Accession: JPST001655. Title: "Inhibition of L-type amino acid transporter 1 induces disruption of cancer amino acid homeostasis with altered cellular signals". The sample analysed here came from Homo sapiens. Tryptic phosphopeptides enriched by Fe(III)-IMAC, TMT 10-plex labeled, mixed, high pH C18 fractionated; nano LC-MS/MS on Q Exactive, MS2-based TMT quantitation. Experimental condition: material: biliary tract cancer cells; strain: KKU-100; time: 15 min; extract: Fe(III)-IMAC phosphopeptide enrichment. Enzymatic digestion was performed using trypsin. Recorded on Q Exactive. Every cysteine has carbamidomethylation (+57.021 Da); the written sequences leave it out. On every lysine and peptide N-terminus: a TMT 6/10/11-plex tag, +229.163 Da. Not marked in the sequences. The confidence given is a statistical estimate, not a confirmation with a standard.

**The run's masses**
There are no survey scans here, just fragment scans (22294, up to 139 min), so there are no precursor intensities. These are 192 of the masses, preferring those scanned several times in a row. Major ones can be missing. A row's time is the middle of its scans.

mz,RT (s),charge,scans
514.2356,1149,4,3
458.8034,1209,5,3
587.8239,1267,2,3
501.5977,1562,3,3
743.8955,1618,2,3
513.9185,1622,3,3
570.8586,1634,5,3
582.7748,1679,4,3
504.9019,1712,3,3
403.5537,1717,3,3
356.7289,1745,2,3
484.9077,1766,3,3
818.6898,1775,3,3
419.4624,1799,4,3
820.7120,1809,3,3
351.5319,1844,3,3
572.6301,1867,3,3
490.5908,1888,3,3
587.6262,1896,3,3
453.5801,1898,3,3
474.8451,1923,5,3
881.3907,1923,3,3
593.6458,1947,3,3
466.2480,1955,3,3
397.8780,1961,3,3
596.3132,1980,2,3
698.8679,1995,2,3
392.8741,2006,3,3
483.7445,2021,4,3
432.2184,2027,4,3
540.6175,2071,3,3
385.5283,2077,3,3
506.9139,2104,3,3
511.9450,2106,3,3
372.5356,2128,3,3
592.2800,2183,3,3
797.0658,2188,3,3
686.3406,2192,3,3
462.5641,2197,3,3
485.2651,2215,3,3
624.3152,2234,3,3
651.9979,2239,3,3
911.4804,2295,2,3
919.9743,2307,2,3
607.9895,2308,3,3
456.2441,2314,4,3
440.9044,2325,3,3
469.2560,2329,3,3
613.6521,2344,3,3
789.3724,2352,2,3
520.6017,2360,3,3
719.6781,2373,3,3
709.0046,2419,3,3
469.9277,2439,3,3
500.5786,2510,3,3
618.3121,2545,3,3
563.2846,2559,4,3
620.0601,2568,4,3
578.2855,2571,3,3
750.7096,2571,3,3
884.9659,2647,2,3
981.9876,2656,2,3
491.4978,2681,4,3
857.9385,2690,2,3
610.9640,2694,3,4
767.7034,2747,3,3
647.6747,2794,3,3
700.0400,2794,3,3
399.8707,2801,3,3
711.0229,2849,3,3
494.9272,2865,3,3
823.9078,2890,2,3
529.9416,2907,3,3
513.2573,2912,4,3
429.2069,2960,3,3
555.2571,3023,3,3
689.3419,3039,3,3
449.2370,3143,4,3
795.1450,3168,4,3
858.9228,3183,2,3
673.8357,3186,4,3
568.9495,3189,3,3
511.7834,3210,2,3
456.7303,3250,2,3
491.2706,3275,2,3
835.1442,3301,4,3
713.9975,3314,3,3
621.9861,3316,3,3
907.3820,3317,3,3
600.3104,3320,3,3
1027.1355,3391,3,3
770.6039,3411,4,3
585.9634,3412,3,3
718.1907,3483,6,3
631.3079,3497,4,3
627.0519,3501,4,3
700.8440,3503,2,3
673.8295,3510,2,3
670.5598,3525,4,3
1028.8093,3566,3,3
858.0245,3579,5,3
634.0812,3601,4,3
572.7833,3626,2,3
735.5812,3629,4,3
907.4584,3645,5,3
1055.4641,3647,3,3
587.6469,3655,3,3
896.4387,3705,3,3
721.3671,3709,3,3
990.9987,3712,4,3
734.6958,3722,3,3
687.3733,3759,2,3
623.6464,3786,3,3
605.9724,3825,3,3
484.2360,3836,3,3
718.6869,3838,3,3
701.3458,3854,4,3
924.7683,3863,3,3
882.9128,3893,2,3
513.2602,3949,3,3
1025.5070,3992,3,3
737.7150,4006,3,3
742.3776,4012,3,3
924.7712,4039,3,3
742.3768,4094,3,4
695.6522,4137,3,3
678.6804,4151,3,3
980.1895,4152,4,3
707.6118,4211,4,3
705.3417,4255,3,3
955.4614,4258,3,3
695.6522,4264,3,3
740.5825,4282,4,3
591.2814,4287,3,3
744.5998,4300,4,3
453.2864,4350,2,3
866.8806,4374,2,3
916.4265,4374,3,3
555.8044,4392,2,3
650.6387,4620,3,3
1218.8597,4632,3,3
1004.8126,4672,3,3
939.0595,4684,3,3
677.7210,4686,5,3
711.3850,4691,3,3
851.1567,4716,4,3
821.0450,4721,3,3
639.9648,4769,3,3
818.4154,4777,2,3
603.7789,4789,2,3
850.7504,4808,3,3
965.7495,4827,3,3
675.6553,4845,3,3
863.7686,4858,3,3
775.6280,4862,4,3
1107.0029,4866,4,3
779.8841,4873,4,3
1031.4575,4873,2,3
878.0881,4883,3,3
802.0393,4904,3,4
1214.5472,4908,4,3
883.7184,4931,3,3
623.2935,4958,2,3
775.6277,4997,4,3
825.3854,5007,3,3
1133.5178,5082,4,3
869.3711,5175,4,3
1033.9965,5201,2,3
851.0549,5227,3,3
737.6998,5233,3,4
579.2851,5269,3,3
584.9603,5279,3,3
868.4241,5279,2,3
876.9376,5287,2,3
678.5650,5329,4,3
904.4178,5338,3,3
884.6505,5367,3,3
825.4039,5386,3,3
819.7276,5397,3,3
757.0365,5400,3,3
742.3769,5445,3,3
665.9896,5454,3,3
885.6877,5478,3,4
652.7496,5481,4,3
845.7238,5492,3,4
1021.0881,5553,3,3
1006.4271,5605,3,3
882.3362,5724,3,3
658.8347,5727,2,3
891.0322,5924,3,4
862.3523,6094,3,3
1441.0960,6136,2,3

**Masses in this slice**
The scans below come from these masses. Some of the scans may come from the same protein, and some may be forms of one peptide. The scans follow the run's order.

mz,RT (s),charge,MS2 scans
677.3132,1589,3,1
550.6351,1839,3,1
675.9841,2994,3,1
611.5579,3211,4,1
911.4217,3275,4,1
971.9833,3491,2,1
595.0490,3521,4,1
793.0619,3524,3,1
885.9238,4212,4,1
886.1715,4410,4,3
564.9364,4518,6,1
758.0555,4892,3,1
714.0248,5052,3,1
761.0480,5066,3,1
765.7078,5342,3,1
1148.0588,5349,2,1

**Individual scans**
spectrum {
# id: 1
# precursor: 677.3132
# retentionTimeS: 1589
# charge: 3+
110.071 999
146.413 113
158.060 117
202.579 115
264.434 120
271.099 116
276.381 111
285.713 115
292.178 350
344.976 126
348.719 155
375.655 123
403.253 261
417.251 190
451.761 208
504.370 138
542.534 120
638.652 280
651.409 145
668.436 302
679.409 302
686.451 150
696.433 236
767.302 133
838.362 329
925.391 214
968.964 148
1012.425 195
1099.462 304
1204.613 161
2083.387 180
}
First choice: RGAS(ph)LHSSSGGGSSGSSSR - 90%
From: Transmembrane and coiled-coil domains protein 2 (TMCC2, O75069)
Ion assignments: immonium H 110.071, b4-H3PO4++ 292.178, b5-H3PO4++ 348.719, b6-H3PO4++ 417.251, b5-H3PO4+ 696.433, y10+ 838.362, y11+ 925.391, y12+ 1012.425, y13+ 1099.462

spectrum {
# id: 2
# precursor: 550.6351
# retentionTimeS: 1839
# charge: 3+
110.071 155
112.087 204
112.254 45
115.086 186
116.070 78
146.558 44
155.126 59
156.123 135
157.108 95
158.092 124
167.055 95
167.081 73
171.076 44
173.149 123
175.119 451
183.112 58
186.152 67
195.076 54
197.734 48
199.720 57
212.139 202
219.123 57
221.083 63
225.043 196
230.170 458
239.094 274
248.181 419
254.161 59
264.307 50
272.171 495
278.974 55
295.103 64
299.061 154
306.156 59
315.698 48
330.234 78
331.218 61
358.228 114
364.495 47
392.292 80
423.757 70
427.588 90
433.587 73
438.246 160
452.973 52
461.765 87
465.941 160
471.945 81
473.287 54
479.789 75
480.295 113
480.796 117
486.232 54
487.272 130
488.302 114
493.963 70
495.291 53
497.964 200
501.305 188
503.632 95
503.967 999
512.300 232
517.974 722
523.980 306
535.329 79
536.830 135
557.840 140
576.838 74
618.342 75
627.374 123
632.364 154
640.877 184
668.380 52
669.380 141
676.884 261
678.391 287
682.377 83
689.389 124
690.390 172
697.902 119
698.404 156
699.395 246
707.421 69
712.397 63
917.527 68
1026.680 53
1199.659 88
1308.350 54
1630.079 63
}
First choice: QENKRPS(ph)PR - 99%
From: DDB1- and CUL4-associated factor 1 (DCAF1, Q9Y4B6)
Ion assignments: immonium R-NH3 112.087, y1-H2O+ 157.108, y1-NH3+ 158.092, y1+ 175.119, cleaved tag 230.170, y2-H2O+ 254.161, y2+ 272.171, a1+ 330.234, b1+ 358.228, y4-H3PO4+ 438.246, b4++ 479.789, b2+ 487.272, parent-H3PO4+++ 517.974, b5++ 557.840, b7-H3PO4++ 640.877

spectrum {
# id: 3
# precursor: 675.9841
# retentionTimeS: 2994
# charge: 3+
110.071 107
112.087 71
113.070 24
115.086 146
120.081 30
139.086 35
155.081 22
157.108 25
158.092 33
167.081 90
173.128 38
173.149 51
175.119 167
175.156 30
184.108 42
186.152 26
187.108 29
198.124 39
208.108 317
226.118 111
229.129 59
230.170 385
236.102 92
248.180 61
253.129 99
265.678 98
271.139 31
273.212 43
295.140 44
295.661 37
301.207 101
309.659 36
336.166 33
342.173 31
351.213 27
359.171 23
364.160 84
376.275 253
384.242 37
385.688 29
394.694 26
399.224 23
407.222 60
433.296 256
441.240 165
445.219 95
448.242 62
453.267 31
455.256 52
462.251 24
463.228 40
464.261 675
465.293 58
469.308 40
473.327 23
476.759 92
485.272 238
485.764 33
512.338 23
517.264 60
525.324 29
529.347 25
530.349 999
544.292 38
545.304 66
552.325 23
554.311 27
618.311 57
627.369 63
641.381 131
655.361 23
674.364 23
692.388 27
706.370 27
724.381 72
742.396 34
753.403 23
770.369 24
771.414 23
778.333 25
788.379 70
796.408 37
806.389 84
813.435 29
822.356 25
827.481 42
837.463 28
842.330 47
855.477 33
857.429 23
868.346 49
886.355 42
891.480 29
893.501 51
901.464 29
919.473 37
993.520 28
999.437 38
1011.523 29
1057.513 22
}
First choice: AM(ox)S(ph)TTSISS(ph)PQPGK - 55%; or AM(ox)S(ph)TTSIS(ph)SPQPGK - 20%; or AM(ox)ST(ph)TSISS(ph)PQPGK - 15%; or AM(ox)ST(ph)TSIS(ph)SPQPGK - 5%
From: Drebrin-like protein (DBNL, Q9UJU6)
Ion assignments under the best match: cleaved tag 230.170, y3++ 265.678, a1+ 273.212, b1+ 301.207, y1+ 376.275, b2-CH4SO+ 384.242, y2+ 433.296, b2+ 448.242, y3-H2O+ 512.338, b3-H3PO4+ 517.264, y3+ 530.349, b4-H3PO4+ 618.311, y4-NH3+ 641.381, b6-H3PO4+ 806.389, b6-H2O+ 886.355, b7-H3PO4+ 919.473, b7-H2O+ 999.437

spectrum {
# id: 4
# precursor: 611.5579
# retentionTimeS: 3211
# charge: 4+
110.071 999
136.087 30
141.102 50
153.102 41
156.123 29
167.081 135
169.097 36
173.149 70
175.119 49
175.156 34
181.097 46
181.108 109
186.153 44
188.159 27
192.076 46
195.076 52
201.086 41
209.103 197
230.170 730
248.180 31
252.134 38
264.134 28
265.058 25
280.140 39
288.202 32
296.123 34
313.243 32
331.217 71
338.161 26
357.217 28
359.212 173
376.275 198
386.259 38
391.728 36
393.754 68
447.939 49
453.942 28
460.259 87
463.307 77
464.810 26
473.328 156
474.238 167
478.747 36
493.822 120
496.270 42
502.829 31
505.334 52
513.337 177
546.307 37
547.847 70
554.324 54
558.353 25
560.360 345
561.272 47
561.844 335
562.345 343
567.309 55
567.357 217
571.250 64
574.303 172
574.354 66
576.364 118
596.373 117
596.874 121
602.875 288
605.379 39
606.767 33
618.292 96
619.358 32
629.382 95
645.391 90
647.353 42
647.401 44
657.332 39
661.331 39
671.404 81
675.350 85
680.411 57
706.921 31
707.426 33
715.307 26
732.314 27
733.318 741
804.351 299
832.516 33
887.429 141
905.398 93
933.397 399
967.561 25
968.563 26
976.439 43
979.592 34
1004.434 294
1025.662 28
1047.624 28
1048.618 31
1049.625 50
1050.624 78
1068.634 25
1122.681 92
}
First choice: EDSGDAEAHAFKS(ph)PSK - 99%
From: Bromodomain-containing protein 7 (BRD7, Q9NPI1)
Ion assignments: immonium H 110.071, int. AH-CO 181.108, int. AE 201.086, int. AH 209.103, cleaved tag 230.170, int. S(ph)P 265.058, int. AHA 280.140, a1+ 331.217, b1+ 359.212, y1+ 376.275, y2+ 463.307, b2+ 474.238, y5-H3PO4++ 493.822, int. FK 505.334, y3+ 560.360, b3+ 561.272, y6-H3PO4++ 567.357, b9++ 571.250, y7-H3PO4++ 602.875, b10++ 606.767, b4+ 618.292, y4-H3PO4+ 629.382, y14+++ 657.332, y8-H3PO4++ 671.404, y9-H3PO4++ 706.921, y9-H3PO4++ M+1 707.426, b5-H2O+ 715.307, b5+ 733.318, b6+ 804.351, a7+ 905.398, b7+ 933.397, a8+ 976.439, b8+ 1004.434

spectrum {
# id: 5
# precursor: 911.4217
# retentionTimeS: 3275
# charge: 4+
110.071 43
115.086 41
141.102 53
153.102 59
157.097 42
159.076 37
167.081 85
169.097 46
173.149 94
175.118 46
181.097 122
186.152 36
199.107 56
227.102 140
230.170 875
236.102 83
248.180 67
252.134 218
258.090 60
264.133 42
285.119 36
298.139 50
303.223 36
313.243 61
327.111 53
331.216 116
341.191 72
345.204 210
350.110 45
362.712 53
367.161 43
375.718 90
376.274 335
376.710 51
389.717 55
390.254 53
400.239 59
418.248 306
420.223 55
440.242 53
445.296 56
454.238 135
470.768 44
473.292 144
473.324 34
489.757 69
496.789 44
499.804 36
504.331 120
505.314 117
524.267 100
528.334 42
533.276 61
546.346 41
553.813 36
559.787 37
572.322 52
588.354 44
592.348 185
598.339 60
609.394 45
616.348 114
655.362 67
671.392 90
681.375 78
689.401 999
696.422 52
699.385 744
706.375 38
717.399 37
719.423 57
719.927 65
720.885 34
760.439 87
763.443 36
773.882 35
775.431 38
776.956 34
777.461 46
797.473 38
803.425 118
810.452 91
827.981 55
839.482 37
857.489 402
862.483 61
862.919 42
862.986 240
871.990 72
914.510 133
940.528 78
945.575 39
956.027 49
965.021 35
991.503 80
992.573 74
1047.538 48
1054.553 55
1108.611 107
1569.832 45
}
First choice: TSPTTPEAS(ph)ATNS(ph)PCTSKPAT(ph)PAPSEK - 70%; or TSPTTPEASAT(ph)NS(ph)PCTSKPAT(ph)PAPSEK - 20%; or TSPTTPEAS(ph)AT(ph)NSPCTSKPAT(ph)PAPSEK - 10%
From: Chromodomain-helicase-DNA-binding protein 3 (CHD3, Q12873)
Ion assignments under the best match: int. PA-CO 141.102, int. PA 169.097, int. PT-H2O 181.097, int. PT 199.107, int. PE 227.102, cleaved tag 230.170, int. PC 258.090, int. PEA 298.139, a1+ 303.223, b1+ 331.216, y4++ 345.204, int. PAT(ph) 350.110, y1+ 376.274, a2+ 390.254, b2-H2O+ 400.239, b2+ 418.248, int. SK 445.296, y7-H3PO4++ 470.768, y2+ 505.314, int. TSK-H2O 528.334, int. TSK 546.346, a4+ 588.354, y3+ 592.348, b4-H2O+ 598.339, b4+ 616.348, y4-H2O+ 671.392, y4+ 689.401, b5-H2O+ 699.385, int. CTSK 706.375, b5+ 717.399, y5+ 760.439, y11-H3PO4++ 776.956, y11-H3PO4++ M+1 777.461, int. PCTSK 803.425, y6-H2O+ 839.482, y6+ 857.489, y7-H3PO4+ 940.528, y14-H3PO4++ 956.027, y9-H3PO4+ 1108.611

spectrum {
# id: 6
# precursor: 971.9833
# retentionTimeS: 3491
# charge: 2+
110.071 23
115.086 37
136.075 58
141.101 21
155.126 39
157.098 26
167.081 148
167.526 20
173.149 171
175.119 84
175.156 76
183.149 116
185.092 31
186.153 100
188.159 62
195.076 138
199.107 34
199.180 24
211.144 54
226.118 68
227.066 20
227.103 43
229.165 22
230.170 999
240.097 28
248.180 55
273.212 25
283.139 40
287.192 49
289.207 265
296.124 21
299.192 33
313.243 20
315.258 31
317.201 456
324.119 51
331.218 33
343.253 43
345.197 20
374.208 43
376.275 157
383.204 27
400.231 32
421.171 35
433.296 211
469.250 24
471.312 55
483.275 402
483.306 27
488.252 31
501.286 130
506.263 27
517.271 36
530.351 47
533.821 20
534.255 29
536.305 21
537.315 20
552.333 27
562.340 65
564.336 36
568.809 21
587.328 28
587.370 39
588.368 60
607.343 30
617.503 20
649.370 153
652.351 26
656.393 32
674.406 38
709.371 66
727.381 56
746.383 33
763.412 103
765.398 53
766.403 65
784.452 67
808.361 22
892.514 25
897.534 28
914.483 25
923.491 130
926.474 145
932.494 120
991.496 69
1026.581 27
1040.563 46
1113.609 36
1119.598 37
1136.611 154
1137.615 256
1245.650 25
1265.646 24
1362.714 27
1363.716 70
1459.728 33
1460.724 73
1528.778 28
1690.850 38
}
First choice: SPS(ph)PEPIYNSEGK - 99%
From: Isoform 4 of Splicing factor 1 (SF1, Q15637-4) (or a close relative)
Ion assignments: immonium Y 136.075, cleaved tag 230.170, a1+ 289.207, b1+ 317.201, int. PIY 374.208, y1+ 376.275, y2+ 433.296, b3-H3PO4+ 483.275, int. PIYN 488.252, y3+ 562.340, y8++ 568.809, y4+ 649.370, b5-H3PO4+ 709.371, y5-NH3+ 746.383, y5+ 763.412, y6+ 926.474, y8+ 1136.611, y9+ 1265.646, y10+ 1362.714, y12-H3PO4+ 1528.778

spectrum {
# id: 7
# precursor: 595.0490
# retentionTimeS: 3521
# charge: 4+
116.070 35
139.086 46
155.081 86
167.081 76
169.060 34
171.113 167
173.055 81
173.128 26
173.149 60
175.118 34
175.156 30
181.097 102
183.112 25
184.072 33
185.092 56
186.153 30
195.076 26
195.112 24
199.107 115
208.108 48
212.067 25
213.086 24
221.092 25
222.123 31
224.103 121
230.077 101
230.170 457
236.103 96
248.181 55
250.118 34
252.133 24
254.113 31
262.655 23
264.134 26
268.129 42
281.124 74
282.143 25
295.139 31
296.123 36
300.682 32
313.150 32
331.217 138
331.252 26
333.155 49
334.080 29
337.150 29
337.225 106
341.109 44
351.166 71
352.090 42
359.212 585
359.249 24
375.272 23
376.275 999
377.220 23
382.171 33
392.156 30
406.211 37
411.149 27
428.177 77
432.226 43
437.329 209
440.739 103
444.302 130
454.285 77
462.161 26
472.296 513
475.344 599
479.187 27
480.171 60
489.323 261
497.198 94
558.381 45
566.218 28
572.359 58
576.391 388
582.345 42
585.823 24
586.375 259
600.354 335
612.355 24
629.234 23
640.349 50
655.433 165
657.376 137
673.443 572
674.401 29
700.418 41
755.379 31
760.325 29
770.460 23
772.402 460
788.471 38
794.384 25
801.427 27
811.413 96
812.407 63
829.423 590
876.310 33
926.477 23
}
First choice: ELQGDGPPSS(ph)PTNDPTVK - 70%; or ELQGDGPPS(ph)SPTNDPTVK - 20%; or ELQGDGPPSSPT(ph)NDPTVK - 10%
From: Chromodomain-helicase-DNA-binding protein 3 (CHD3, Q12873)
Ion assignments under the best match: int. GP 155.081, int. PS-H2O 167.081, int. PT-CO 171.113, int. GD 173.055, int. PT-H2O 181.097, int. PS 185.092, int. PP 195.112, int. PT 199.107, int. DP 213.086, int. ND 230.077, cleaved tag 230.170, int. GPP 252.133, int. PPS-H2O 264.134, int. PPS 282.143, int. PTN-H2O 295.139, int. PTN 313.150, a1+ 331.217, int. PSS(ph)-H2O 334.080, y4++ 337.225, int. PSS(ph) 352.090, b1+ 359.212, y1-NH3+ 359.249, y1+ 376.275, int. PTND 428.177, a2+ 444.302, b2-H2O+ 454.285, b2+ 472.296, y2+ 475.344, y3-H2O+ 558.381, a3+ 572.359, y3+ 576.391, b3-H2O+ 582.345, b3+ 600.354, b4-NH3+ 640.349, y4-H2O+ 655.433, b4+ 657.376, y4+ 673.443, b5-NH3+ 755.379, y5-H2O+ 770.460, b5+ 772.402, y5+ 788.471, y13-H2O++ 794.384, a6+ 801.427, b6-H2O+ 811.413, b6+ 829.423, b7+ 926.477

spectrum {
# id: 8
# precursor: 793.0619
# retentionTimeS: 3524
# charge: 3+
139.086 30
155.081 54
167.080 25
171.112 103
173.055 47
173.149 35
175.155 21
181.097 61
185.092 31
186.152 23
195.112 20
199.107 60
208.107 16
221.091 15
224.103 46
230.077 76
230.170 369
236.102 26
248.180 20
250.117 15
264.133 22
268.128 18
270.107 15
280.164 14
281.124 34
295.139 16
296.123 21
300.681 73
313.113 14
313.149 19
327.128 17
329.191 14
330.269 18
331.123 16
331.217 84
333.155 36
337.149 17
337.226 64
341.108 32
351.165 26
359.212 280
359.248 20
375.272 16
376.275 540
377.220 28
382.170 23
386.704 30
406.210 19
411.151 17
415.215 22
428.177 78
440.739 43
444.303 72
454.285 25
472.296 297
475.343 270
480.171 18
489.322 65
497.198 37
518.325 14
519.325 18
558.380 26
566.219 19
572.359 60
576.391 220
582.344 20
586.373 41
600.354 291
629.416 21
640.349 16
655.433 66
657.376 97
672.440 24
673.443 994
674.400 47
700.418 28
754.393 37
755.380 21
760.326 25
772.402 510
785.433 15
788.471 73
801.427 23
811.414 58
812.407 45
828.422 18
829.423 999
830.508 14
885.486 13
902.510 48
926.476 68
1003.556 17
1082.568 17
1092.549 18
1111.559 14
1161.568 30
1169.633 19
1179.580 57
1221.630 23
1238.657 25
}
First choice: ELQGDGPPSS(ph)PTNDPTVK - 75%; or ELQGDGPPS(ph)SPTNDPTVK - 20%
From: Chromodomain-helicase-DNA-binding protein 3 (CHD3, Q12873)
Ion assignments under the best match: int. GP 155.081, int. PS-H2O 167.080, int. PT-CO 171.112, int. GD 173.055, int. PT-H2O 181.097, int. PS 185.092, int. PP 195.112, int. PT 199.107, int. ND 230.077, cleaved tag 230.170, int. DGP 270.107, int. PTN-H2O 295.139, int. TND-H2O 313.113, int. PTN 313.149, int. NDP 327.128, int. TND 331.123, a1+ 331.217, y4++ 337.226, b1+ 359.212, y1-NH3+ 359.248, y1+ 376.275, int. PTND 428.177, a2+ 444.303, b2-H2O+ 454.285, b2+ 472.296, y2+ 475.343, y3-H2O+ 558.380, a3+ 572.359, y3+ 576.391, b3-H2O+ 582.344, b3+ 600.354, b4-NH3+ 640.349, y4-H2O+ 655.433, b4+ 657.376, y4+ 673.443, b5-H2O+ 754.393, b5-NH3+ 755.380, b5+ 772.402, y5+ 788.471, a6+ 801.427, b6-H2O+ 811.414, b6+ 829.423, y6-NH3+ 885.486, y6+ 902.510, b7+ 926.476, y7+ 1003.556, b9-H2O+ 1092.549, y9-H3PO4+ 1169.633, b10-H3PO4+ 1179.580

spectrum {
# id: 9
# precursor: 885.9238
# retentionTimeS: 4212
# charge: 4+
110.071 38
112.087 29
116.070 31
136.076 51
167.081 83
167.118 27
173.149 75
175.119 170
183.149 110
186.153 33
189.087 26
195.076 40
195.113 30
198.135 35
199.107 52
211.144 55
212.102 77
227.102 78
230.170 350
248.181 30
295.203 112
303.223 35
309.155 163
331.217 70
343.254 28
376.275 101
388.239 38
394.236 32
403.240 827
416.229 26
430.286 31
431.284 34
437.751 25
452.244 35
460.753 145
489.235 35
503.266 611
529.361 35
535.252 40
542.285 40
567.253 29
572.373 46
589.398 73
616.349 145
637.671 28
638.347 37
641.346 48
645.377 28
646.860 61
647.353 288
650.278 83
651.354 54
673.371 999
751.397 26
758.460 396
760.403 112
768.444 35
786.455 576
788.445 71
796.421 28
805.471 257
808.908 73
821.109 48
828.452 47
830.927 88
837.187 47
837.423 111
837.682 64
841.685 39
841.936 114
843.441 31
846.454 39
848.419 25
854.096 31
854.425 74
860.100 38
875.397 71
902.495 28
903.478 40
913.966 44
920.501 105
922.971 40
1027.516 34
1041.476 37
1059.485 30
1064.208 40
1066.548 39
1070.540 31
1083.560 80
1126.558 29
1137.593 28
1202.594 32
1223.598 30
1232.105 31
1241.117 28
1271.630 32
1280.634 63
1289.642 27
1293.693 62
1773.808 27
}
First choice: TGDLGIPPNPEDRS(ph)PS(ph)PEPIYNSEGKR - 70%; or TGDLGIPPNPEDRS(ph)PSPEPIY(ph)NSEGKR - 15%; or something else - 15%
From: Isoform 4 of Splicing factor 1 (SF1, Q15637-4) (or a close relative)
Ion assignments under the best match: immonium R-NH3 112.087, immonium Y 136.076, int. PP-CO 167.118, y1+ 175.119, int. IP-CO 183.149, int. PP 195.113, int. PE-CO 199.107, int. IP 211.144, int. PN 212.102, int. PE 227.102, cleaved tag 230.170, y3++ 295.203, a1+ 303.223, int. PPN 309.155, b1+ 331.217, b2+ 388.239, y5-H2O++ 394.236, y5++ 403.240, b3+ 503.266, int. PPNPE 535.252, y3-NH3+ 572.373, y3+ 589.398, b4+ 616.349, y9-NH3++ 638.347, a5+ 645.377, y9++ 646.860, int. PPNPED 650.278, b5+ 673.371, y11-NH3++ 751.397, a6+ 758.460, b6-H2O+ 768.444, b6+ 786.455, y5-NH3+ 788.445, b13++ 796.421, y5+ 805.471, b14-H3PO4++ 830.927, y6-NH3+ 902.495

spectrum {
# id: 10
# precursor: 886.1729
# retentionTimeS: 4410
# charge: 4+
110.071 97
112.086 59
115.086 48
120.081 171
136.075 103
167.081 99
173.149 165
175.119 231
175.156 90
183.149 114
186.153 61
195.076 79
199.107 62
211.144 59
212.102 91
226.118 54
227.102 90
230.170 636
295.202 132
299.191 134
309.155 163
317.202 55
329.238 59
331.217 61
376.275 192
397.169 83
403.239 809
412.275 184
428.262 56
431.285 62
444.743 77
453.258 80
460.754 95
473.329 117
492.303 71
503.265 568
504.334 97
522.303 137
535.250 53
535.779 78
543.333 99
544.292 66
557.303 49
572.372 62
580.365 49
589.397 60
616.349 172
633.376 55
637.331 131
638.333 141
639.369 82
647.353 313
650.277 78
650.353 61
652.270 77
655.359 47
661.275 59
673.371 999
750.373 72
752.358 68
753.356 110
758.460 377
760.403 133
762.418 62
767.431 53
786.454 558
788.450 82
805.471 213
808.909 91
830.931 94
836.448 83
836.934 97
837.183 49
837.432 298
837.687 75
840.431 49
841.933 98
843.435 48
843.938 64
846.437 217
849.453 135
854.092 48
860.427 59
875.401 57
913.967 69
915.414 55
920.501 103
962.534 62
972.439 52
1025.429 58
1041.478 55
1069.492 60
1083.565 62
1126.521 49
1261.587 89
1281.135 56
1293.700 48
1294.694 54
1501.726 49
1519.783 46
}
First choice: TGDLGIPPNPEDRS(ph)PSPEPIY(ph)N(deam)SEGKR - 80%; or TGDLGIPPNPEDRS(ph)PSPEPIY(ph)NSEGKR isolated at M+1 - 5%; or something else - 15%
From: Isoform 4 of Splicing factor 1 (SF1, Q15637-4) (or a close relative)
Ion assignments under the best match: immonium R-NH3 112.086, immonium Y 136.075, y1+ 175.119, cleaved tag 230.170, y3++ 295.202, int. PPN 309.155, b1+ 331.217, y5++ 403.239, y6++ 460.754, b3+ 503.265, int. PPNPE 535.250, y3-NH3+ 572.372, y3+ 589.397, b4+ 616.349, int. PPNPED 650.277, b5-H2O+ 655.359, b5+ 673.371, a6+ 758.460, b6+ 786.454, y5-NH3+ 788.450, y5+ 805.471, b14-H3PO4++ 830.931, y6+ 920.501

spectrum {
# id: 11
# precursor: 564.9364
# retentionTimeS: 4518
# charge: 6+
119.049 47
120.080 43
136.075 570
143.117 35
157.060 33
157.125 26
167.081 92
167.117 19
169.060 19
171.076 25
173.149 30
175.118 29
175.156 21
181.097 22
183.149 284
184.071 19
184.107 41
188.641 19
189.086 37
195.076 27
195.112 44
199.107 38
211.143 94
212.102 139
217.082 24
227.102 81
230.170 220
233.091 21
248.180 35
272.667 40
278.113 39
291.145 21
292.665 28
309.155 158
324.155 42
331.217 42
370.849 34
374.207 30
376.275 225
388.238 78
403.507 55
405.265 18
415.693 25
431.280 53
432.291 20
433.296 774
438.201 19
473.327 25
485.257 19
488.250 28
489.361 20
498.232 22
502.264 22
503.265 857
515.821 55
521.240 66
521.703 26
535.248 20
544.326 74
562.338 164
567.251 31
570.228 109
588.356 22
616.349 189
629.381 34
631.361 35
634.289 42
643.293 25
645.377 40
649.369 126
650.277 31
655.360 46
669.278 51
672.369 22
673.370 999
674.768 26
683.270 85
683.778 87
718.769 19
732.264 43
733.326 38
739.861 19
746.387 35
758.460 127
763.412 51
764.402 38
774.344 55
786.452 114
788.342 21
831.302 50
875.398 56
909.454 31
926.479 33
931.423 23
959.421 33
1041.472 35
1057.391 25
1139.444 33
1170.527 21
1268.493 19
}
Compared with scan 6, the neutral mass is about 1441.62 Da heavier. Shared peaks include scan 6's y1+, y2+, y3+, y4+, y5+ and y6+.
First choice: TGDLGIPPNPEDRS(ph)PS(ph)PEPIYNSEGK - 90%
From: Isoform 4 of Splicing factor 1 (SF1, Q15637-4) (or a close relative)
Ion assignments: immonium Y 136.075, int. PP-CO 167.117, int. IP-CO 183.149, int. PN-CO 184.107, y1++ 188.641, int. SE-CO 189.086, int. PP 195.112, int. PE-CO 199.107, int. IP 211.143, int. PN 212.102, int. SE 217.082, int. PE 227.102, cleaved tag 230.170, y3-H2O++ 272.667, int. YN 278.113, int. PPN 309.155, int. PEP 324.155, b1+ 331.217, int. PIY 374.207, y1+ 376.275, b2+ 388.238, y2+ 433.296, b3-H2O+ 485.257, int. PIYN 488.250, int. PEDR 498.232, b3+ 503.265, int. PPNPE 535.248, y3-H2O+ 544.326, y3+ 562.338, a4+ 588.356, b4+ 616.349, y4-H2O+ 631.361, a5+ 645.377, y4+ 649.369, int. PPNPED 650.277, b5-H2O+ 655.360, b5+ 673.370, y5-NH3+ 746.387, a6+ 758.460, y5+ 763.412, b6+ 786.452, y6-NH3+ 909.454, y6+ 926.479

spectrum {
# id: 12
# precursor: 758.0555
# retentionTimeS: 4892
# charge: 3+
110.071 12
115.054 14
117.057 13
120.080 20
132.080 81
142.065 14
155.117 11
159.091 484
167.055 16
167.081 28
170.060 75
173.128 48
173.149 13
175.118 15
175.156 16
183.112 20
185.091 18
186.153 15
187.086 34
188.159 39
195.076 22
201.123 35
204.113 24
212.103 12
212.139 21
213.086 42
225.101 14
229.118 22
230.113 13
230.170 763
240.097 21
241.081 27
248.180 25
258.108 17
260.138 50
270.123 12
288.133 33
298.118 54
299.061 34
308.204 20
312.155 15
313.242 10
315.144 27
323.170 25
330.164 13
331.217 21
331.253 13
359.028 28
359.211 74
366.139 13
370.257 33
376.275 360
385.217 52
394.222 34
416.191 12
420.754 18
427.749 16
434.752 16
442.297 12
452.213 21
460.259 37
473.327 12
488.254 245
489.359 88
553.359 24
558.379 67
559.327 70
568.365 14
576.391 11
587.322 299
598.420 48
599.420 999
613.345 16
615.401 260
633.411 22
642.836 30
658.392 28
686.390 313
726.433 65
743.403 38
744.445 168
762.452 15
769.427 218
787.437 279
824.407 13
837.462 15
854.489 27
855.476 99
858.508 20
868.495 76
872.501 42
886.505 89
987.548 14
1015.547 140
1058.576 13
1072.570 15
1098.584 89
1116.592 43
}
First choice: EEVVTVETWQEGS(ph)LK - 98%
From: Glutathione S-transferase P (GSTP1, P09211)
Ion assignments: immonium W 159.091, int. VT-CO 173.128, int. VT-H2O 183.112, int. VT 201.123, int. EV 229.118, int. QE-CO 230.113, cleaved tag 230.170, int. QE-H2O 240.097, int. QE 258.108, int. TW-CO 260.138, int. TW-H2O 270.123, int. TW 288.133, y4-H3PO4++ 308.204, int. TVE-H2O 312.155, int. WQ 315.144, int. TVE 330.164, a1+ 331.217, b1+ 359.211, y1+ 376.275, int. TWQ 416.191, a2+ 460.259, b2+ 488.254, y2+ 489.359, y3-H3PO4+ 558.379, a3+ 559.327, b3+ 587.322, y4-H3PO4+ 615.401, a4+ 658.392, b4+ 686.390, y5-H3PO4+ 744.445, b5-H2O+ 769.427, b5+ 787.437, y5-H2O+ 824.407, a6+ 858.508, b6-H2O+ 868.495, y6-H3PO4+ 872.501, b6+ 886.505, a7+ 987.548, b7+ 1015.547, y7-H3PO4+ 1058.576, b8-H2O+ 1098.584, b8+ 1116.592

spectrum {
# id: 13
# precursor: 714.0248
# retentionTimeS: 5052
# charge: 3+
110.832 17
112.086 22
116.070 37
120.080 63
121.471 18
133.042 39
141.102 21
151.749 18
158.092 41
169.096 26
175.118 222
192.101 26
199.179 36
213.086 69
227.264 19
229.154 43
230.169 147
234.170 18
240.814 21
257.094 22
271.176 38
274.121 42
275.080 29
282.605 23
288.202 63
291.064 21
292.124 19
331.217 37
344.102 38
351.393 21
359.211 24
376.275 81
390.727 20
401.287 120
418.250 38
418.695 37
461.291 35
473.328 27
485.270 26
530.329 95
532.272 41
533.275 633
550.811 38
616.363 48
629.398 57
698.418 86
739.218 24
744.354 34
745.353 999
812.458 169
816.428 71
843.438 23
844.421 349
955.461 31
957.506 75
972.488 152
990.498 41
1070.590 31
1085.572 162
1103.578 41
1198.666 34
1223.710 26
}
First choice: TSDPDVILCNS(ph)VELIR - 99%
From: Probable RNA polymerase II nuclear localization protein SLC7A6OS (SLC7A6OS, Q96CW6)
Ion assignments: immonium R-NH3 112.086, immonium C(cam) 133.042, y1-NH3+ 158.092, y1+ 175.118, int. DP 213.086, cleaved tag 230.169, y2-NH3+ 271.176, int. LC 274.121, int. CN 275.080, y2+ 288.202, b1+ 331.217, y3+ 401.287, b2+ 418.250, y4+ 530.329, b3+ 533.275, y5+ 629.398, y6-H3PO4+ 698.418, b5+ 745.353, y7-H3PO4+ 812.458, a6+ 816.428, b6+ 844.421, b7+ 957.506, y8-H3PO4+ 972.488, b8+ 1070.590, y9-H3PO4+ 1085.572, y10-H3PO4+ 1198.666

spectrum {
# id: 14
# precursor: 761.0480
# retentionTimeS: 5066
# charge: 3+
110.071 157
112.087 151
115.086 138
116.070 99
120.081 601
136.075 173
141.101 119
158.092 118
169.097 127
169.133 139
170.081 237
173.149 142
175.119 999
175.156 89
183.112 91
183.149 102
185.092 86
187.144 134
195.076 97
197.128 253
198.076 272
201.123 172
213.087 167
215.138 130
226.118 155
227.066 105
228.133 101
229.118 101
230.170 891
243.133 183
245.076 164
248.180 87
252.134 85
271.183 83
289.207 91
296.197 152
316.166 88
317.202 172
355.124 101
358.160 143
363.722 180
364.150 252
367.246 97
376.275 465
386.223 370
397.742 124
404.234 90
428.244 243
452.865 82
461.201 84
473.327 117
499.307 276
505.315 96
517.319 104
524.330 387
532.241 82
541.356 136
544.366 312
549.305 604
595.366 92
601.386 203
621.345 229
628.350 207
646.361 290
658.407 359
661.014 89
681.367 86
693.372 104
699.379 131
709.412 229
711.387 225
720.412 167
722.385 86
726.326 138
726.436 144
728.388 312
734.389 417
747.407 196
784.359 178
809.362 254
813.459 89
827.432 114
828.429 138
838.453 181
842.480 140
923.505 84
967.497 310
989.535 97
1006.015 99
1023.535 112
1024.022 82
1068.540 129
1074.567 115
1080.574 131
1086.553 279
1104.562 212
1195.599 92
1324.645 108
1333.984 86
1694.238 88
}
First choice: SSLET(ph)LEDIEENAPLRR - 50%; or SS(ph)LETLEDIEENAPLRR - 45%
From: CDK5 and ABL1 enzyme substrate 1 (CABLES1, Q8TDN4)
Ion assignments under the best match: immonium R-NH3 112.087, y1-NH3+ 158.092, y1+ 175.119, cleaved tag 230.170, y4++ 271.183, a1+ 289.207, b1+ 317.202, int. LED 358.160, y6++ 363.722, int. PLR 367.246, b2-H2O+ 386.223, b2+ 404.234, y7++ 428.244, b3-H2O+ 499.307, b3+ 517.319, y4-NH3+ 524.330, y4+ 541.356, y9++ 549.305, y5-NH3+ 595.366, b4-H2O+ 628.350, b4+ 646.361, y6-NH3+ 709.412, y6+ 726.436, parent-H3PO4+++ 728.388, b5-H2O+ 809.362, y7-NH3+ 838.453, b6-H3PO4+ 842.480, y8-NH3+ 967.497, y9-NH3+ 1080.574, b8-H3PO4+ 1086.553, y10-NH3+ 1195.599, y11-NH3+ 1324.645

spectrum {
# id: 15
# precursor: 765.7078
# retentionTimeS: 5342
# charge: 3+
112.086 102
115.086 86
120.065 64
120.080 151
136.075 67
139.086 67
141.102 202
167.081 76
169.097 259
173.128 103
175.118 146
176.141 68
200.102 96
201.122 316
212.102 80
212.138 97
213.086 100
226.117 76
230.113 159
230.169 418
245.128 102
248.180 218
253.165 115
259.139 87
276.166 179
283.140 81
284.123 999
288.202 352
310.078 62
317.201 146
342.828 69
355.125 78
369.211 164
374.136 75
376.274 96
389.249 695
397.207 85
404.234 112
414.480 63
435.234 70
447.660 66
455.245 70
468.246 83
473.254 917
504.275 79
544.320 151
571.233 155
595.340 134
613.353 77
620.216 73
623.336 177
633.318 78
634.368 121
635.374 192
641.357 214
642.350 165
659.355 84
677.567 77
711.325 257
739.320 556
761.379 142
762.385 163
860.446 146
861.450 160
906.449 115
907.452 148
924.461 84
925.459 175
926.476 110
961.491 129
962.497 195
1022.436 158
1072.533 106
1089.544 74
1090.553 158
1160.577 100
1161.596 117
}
First choice: SSS(ph)PAPADIAQTVQEDLRT - 95%
From: Ras GTPase-activating protein-binding protein 1 (G3BP1, Q13283)
Ion assignments: immonium R-NH3 112.086, y1+ 120.065, cleaved tag 230.169, y2-NH3+ 259.139, y2+ 276.166, int. PAD 284.123, b1+ 317.201, y3+ 389.249, int. PADI 397.207, b2+ 404.234, int. PADIA 468.246, b3-H3PO4+ 473.254, y4+ 504.275, b3+ 571.233, y5+ 633.318, a5+ 711.325, b5+ 739.320, y6+ 761.379, y7+ 860.446, y7+ M+1 861.450, b8-H3PO4+ 924.461, y8+ 961.491, b8+ 1022.436, y9-NH3+ 1072.533, y9+ 1089.544, y10+ 1160.577

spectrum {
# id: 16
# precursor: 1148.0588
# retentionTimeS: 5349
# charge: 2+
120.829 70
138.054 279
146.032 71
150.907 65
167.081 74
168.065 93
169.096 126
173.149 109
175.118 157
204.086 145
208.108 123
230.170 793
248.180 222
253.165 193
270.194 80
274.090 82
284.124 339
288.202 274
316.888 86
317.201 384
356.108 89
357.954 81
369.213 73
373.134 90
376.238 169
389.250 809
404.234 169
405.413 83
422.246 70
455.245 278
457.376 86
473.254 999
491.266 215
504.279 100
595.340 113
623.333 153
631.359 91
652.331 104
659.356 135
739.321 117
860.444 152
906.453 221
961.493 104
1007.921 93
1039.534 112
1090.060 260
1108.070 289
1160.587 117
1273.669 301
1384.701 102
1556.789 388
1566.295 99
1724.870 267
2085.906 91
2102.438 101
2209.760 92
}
Same neutral mass as scan 15, at another charge and at about the same time. Recurring here: scan 15's b1+, b2+, b5+, y3+, y4+, y7+, y8+ and y10+.
First choice: SSS(ph)PAPADIAQTVQEDLRT - 99%
From: Ras GTPase-activating protein-binding protein 1 (G3BP1, Q13283)
Ion assignments: cleaved tag 230.170, int. PAD 284.124, b1+ 317.201, int. QED 373.134, a2+ 376.238, y3+ 389.250, b2+ 404.234, b3-H3PO4+ 473.254, y4+ 504.279, b5+ 739.321, y7+ 860.444, y8+ 961.493, b18-H3PO4++ 1039.534, y10+ 1160.587, y11+ 1273.669, y14+ 1556.789, y16+ 1724.870

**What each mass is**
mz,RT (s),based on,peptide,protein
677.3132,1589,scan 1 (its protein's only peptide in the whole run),RGAS(ph)LHSSSGGGSSGSSSR,TMCC2 (rests on one peptide)
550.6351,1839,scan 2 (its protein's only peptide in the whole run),QENKRPS(ph)PR,DCAF1 (rests on one peptide)
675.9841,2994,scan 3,AM(ox)S(ph)TTSISS(ph)PQPGK (site uncertain),DBNL
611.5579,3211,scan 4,EDSGDAEAHAFKS(ph)PSK,BRD7
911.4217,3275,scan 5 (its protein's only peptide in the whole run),TSPTTPEAS(ph)ATNS(ph)PCTSKPAT(ph)PAPSEK (site uncertain),CHD3 (rests on one peptide)
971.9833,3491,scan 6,SPS(ph)PEPIYNSEGK,SF1 (or a close relative)
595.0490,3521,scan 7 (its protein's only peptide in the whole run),ELQGDGPPSS(ph)PTNDPTVK (site uncertain),CHD3 (rests on one peptide)
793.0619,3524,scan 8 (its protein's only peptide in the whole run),ELQGDGPPSS(ph)PTNDPTVK (site uncertain),CHD3 (rests on one peptide)
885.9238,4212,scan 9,TGDLGIPPNPEDRS(ph)PS(ph)PEPIYNSEGKR (site uncertain),SF1 (or a close relative)
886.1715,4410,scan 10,TGDLGIPPNPEDRS(ph)PSPEPIY(ph)N(deam)SEGKR (uncertain),SF1 (or a close relative)
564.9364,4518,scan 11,TGDLGIPPNPEDRS(ph)PS(ph)PEPIYNSEGK,SF1 (or a close relative)
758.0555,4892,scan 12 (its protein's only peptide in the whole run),EEVVTVETWQEGS(ph)LK,GSTP1 (rests on one peptide)
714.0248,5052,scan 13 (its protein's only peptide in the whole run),TSDPDVILCNS(ph)VELIR,SLC7A6OS (rests on one peptide)
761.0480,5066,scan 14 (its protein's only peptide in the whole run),SSLET(ph)LEDIEENAPLRR (site uncertain),CABLES1 (rests on one peptide)
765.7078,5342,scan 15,SSS(ph)PAPADIAQTVQEDLRT,G3BP1
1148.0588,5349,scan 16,SSS(ph)PAPADIAQTVQEDLRT,G3BP1

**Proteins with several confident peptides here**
- Scans 5, 7 and 8: 2 peptides of Chromodomain-helicase-DNA-binding protein 3 (CHD3, Q12873). These scans cover residues 704-721 and 1537-1563 of its 2000 residues.
- Scans 6, 9, 10 and 11: 3 peptides of Isoform 4 of Splicing factor 1 (SF1, Q15637-4). These scans cover residues 67-93 of its 548 residues. Each could also come from a close relative.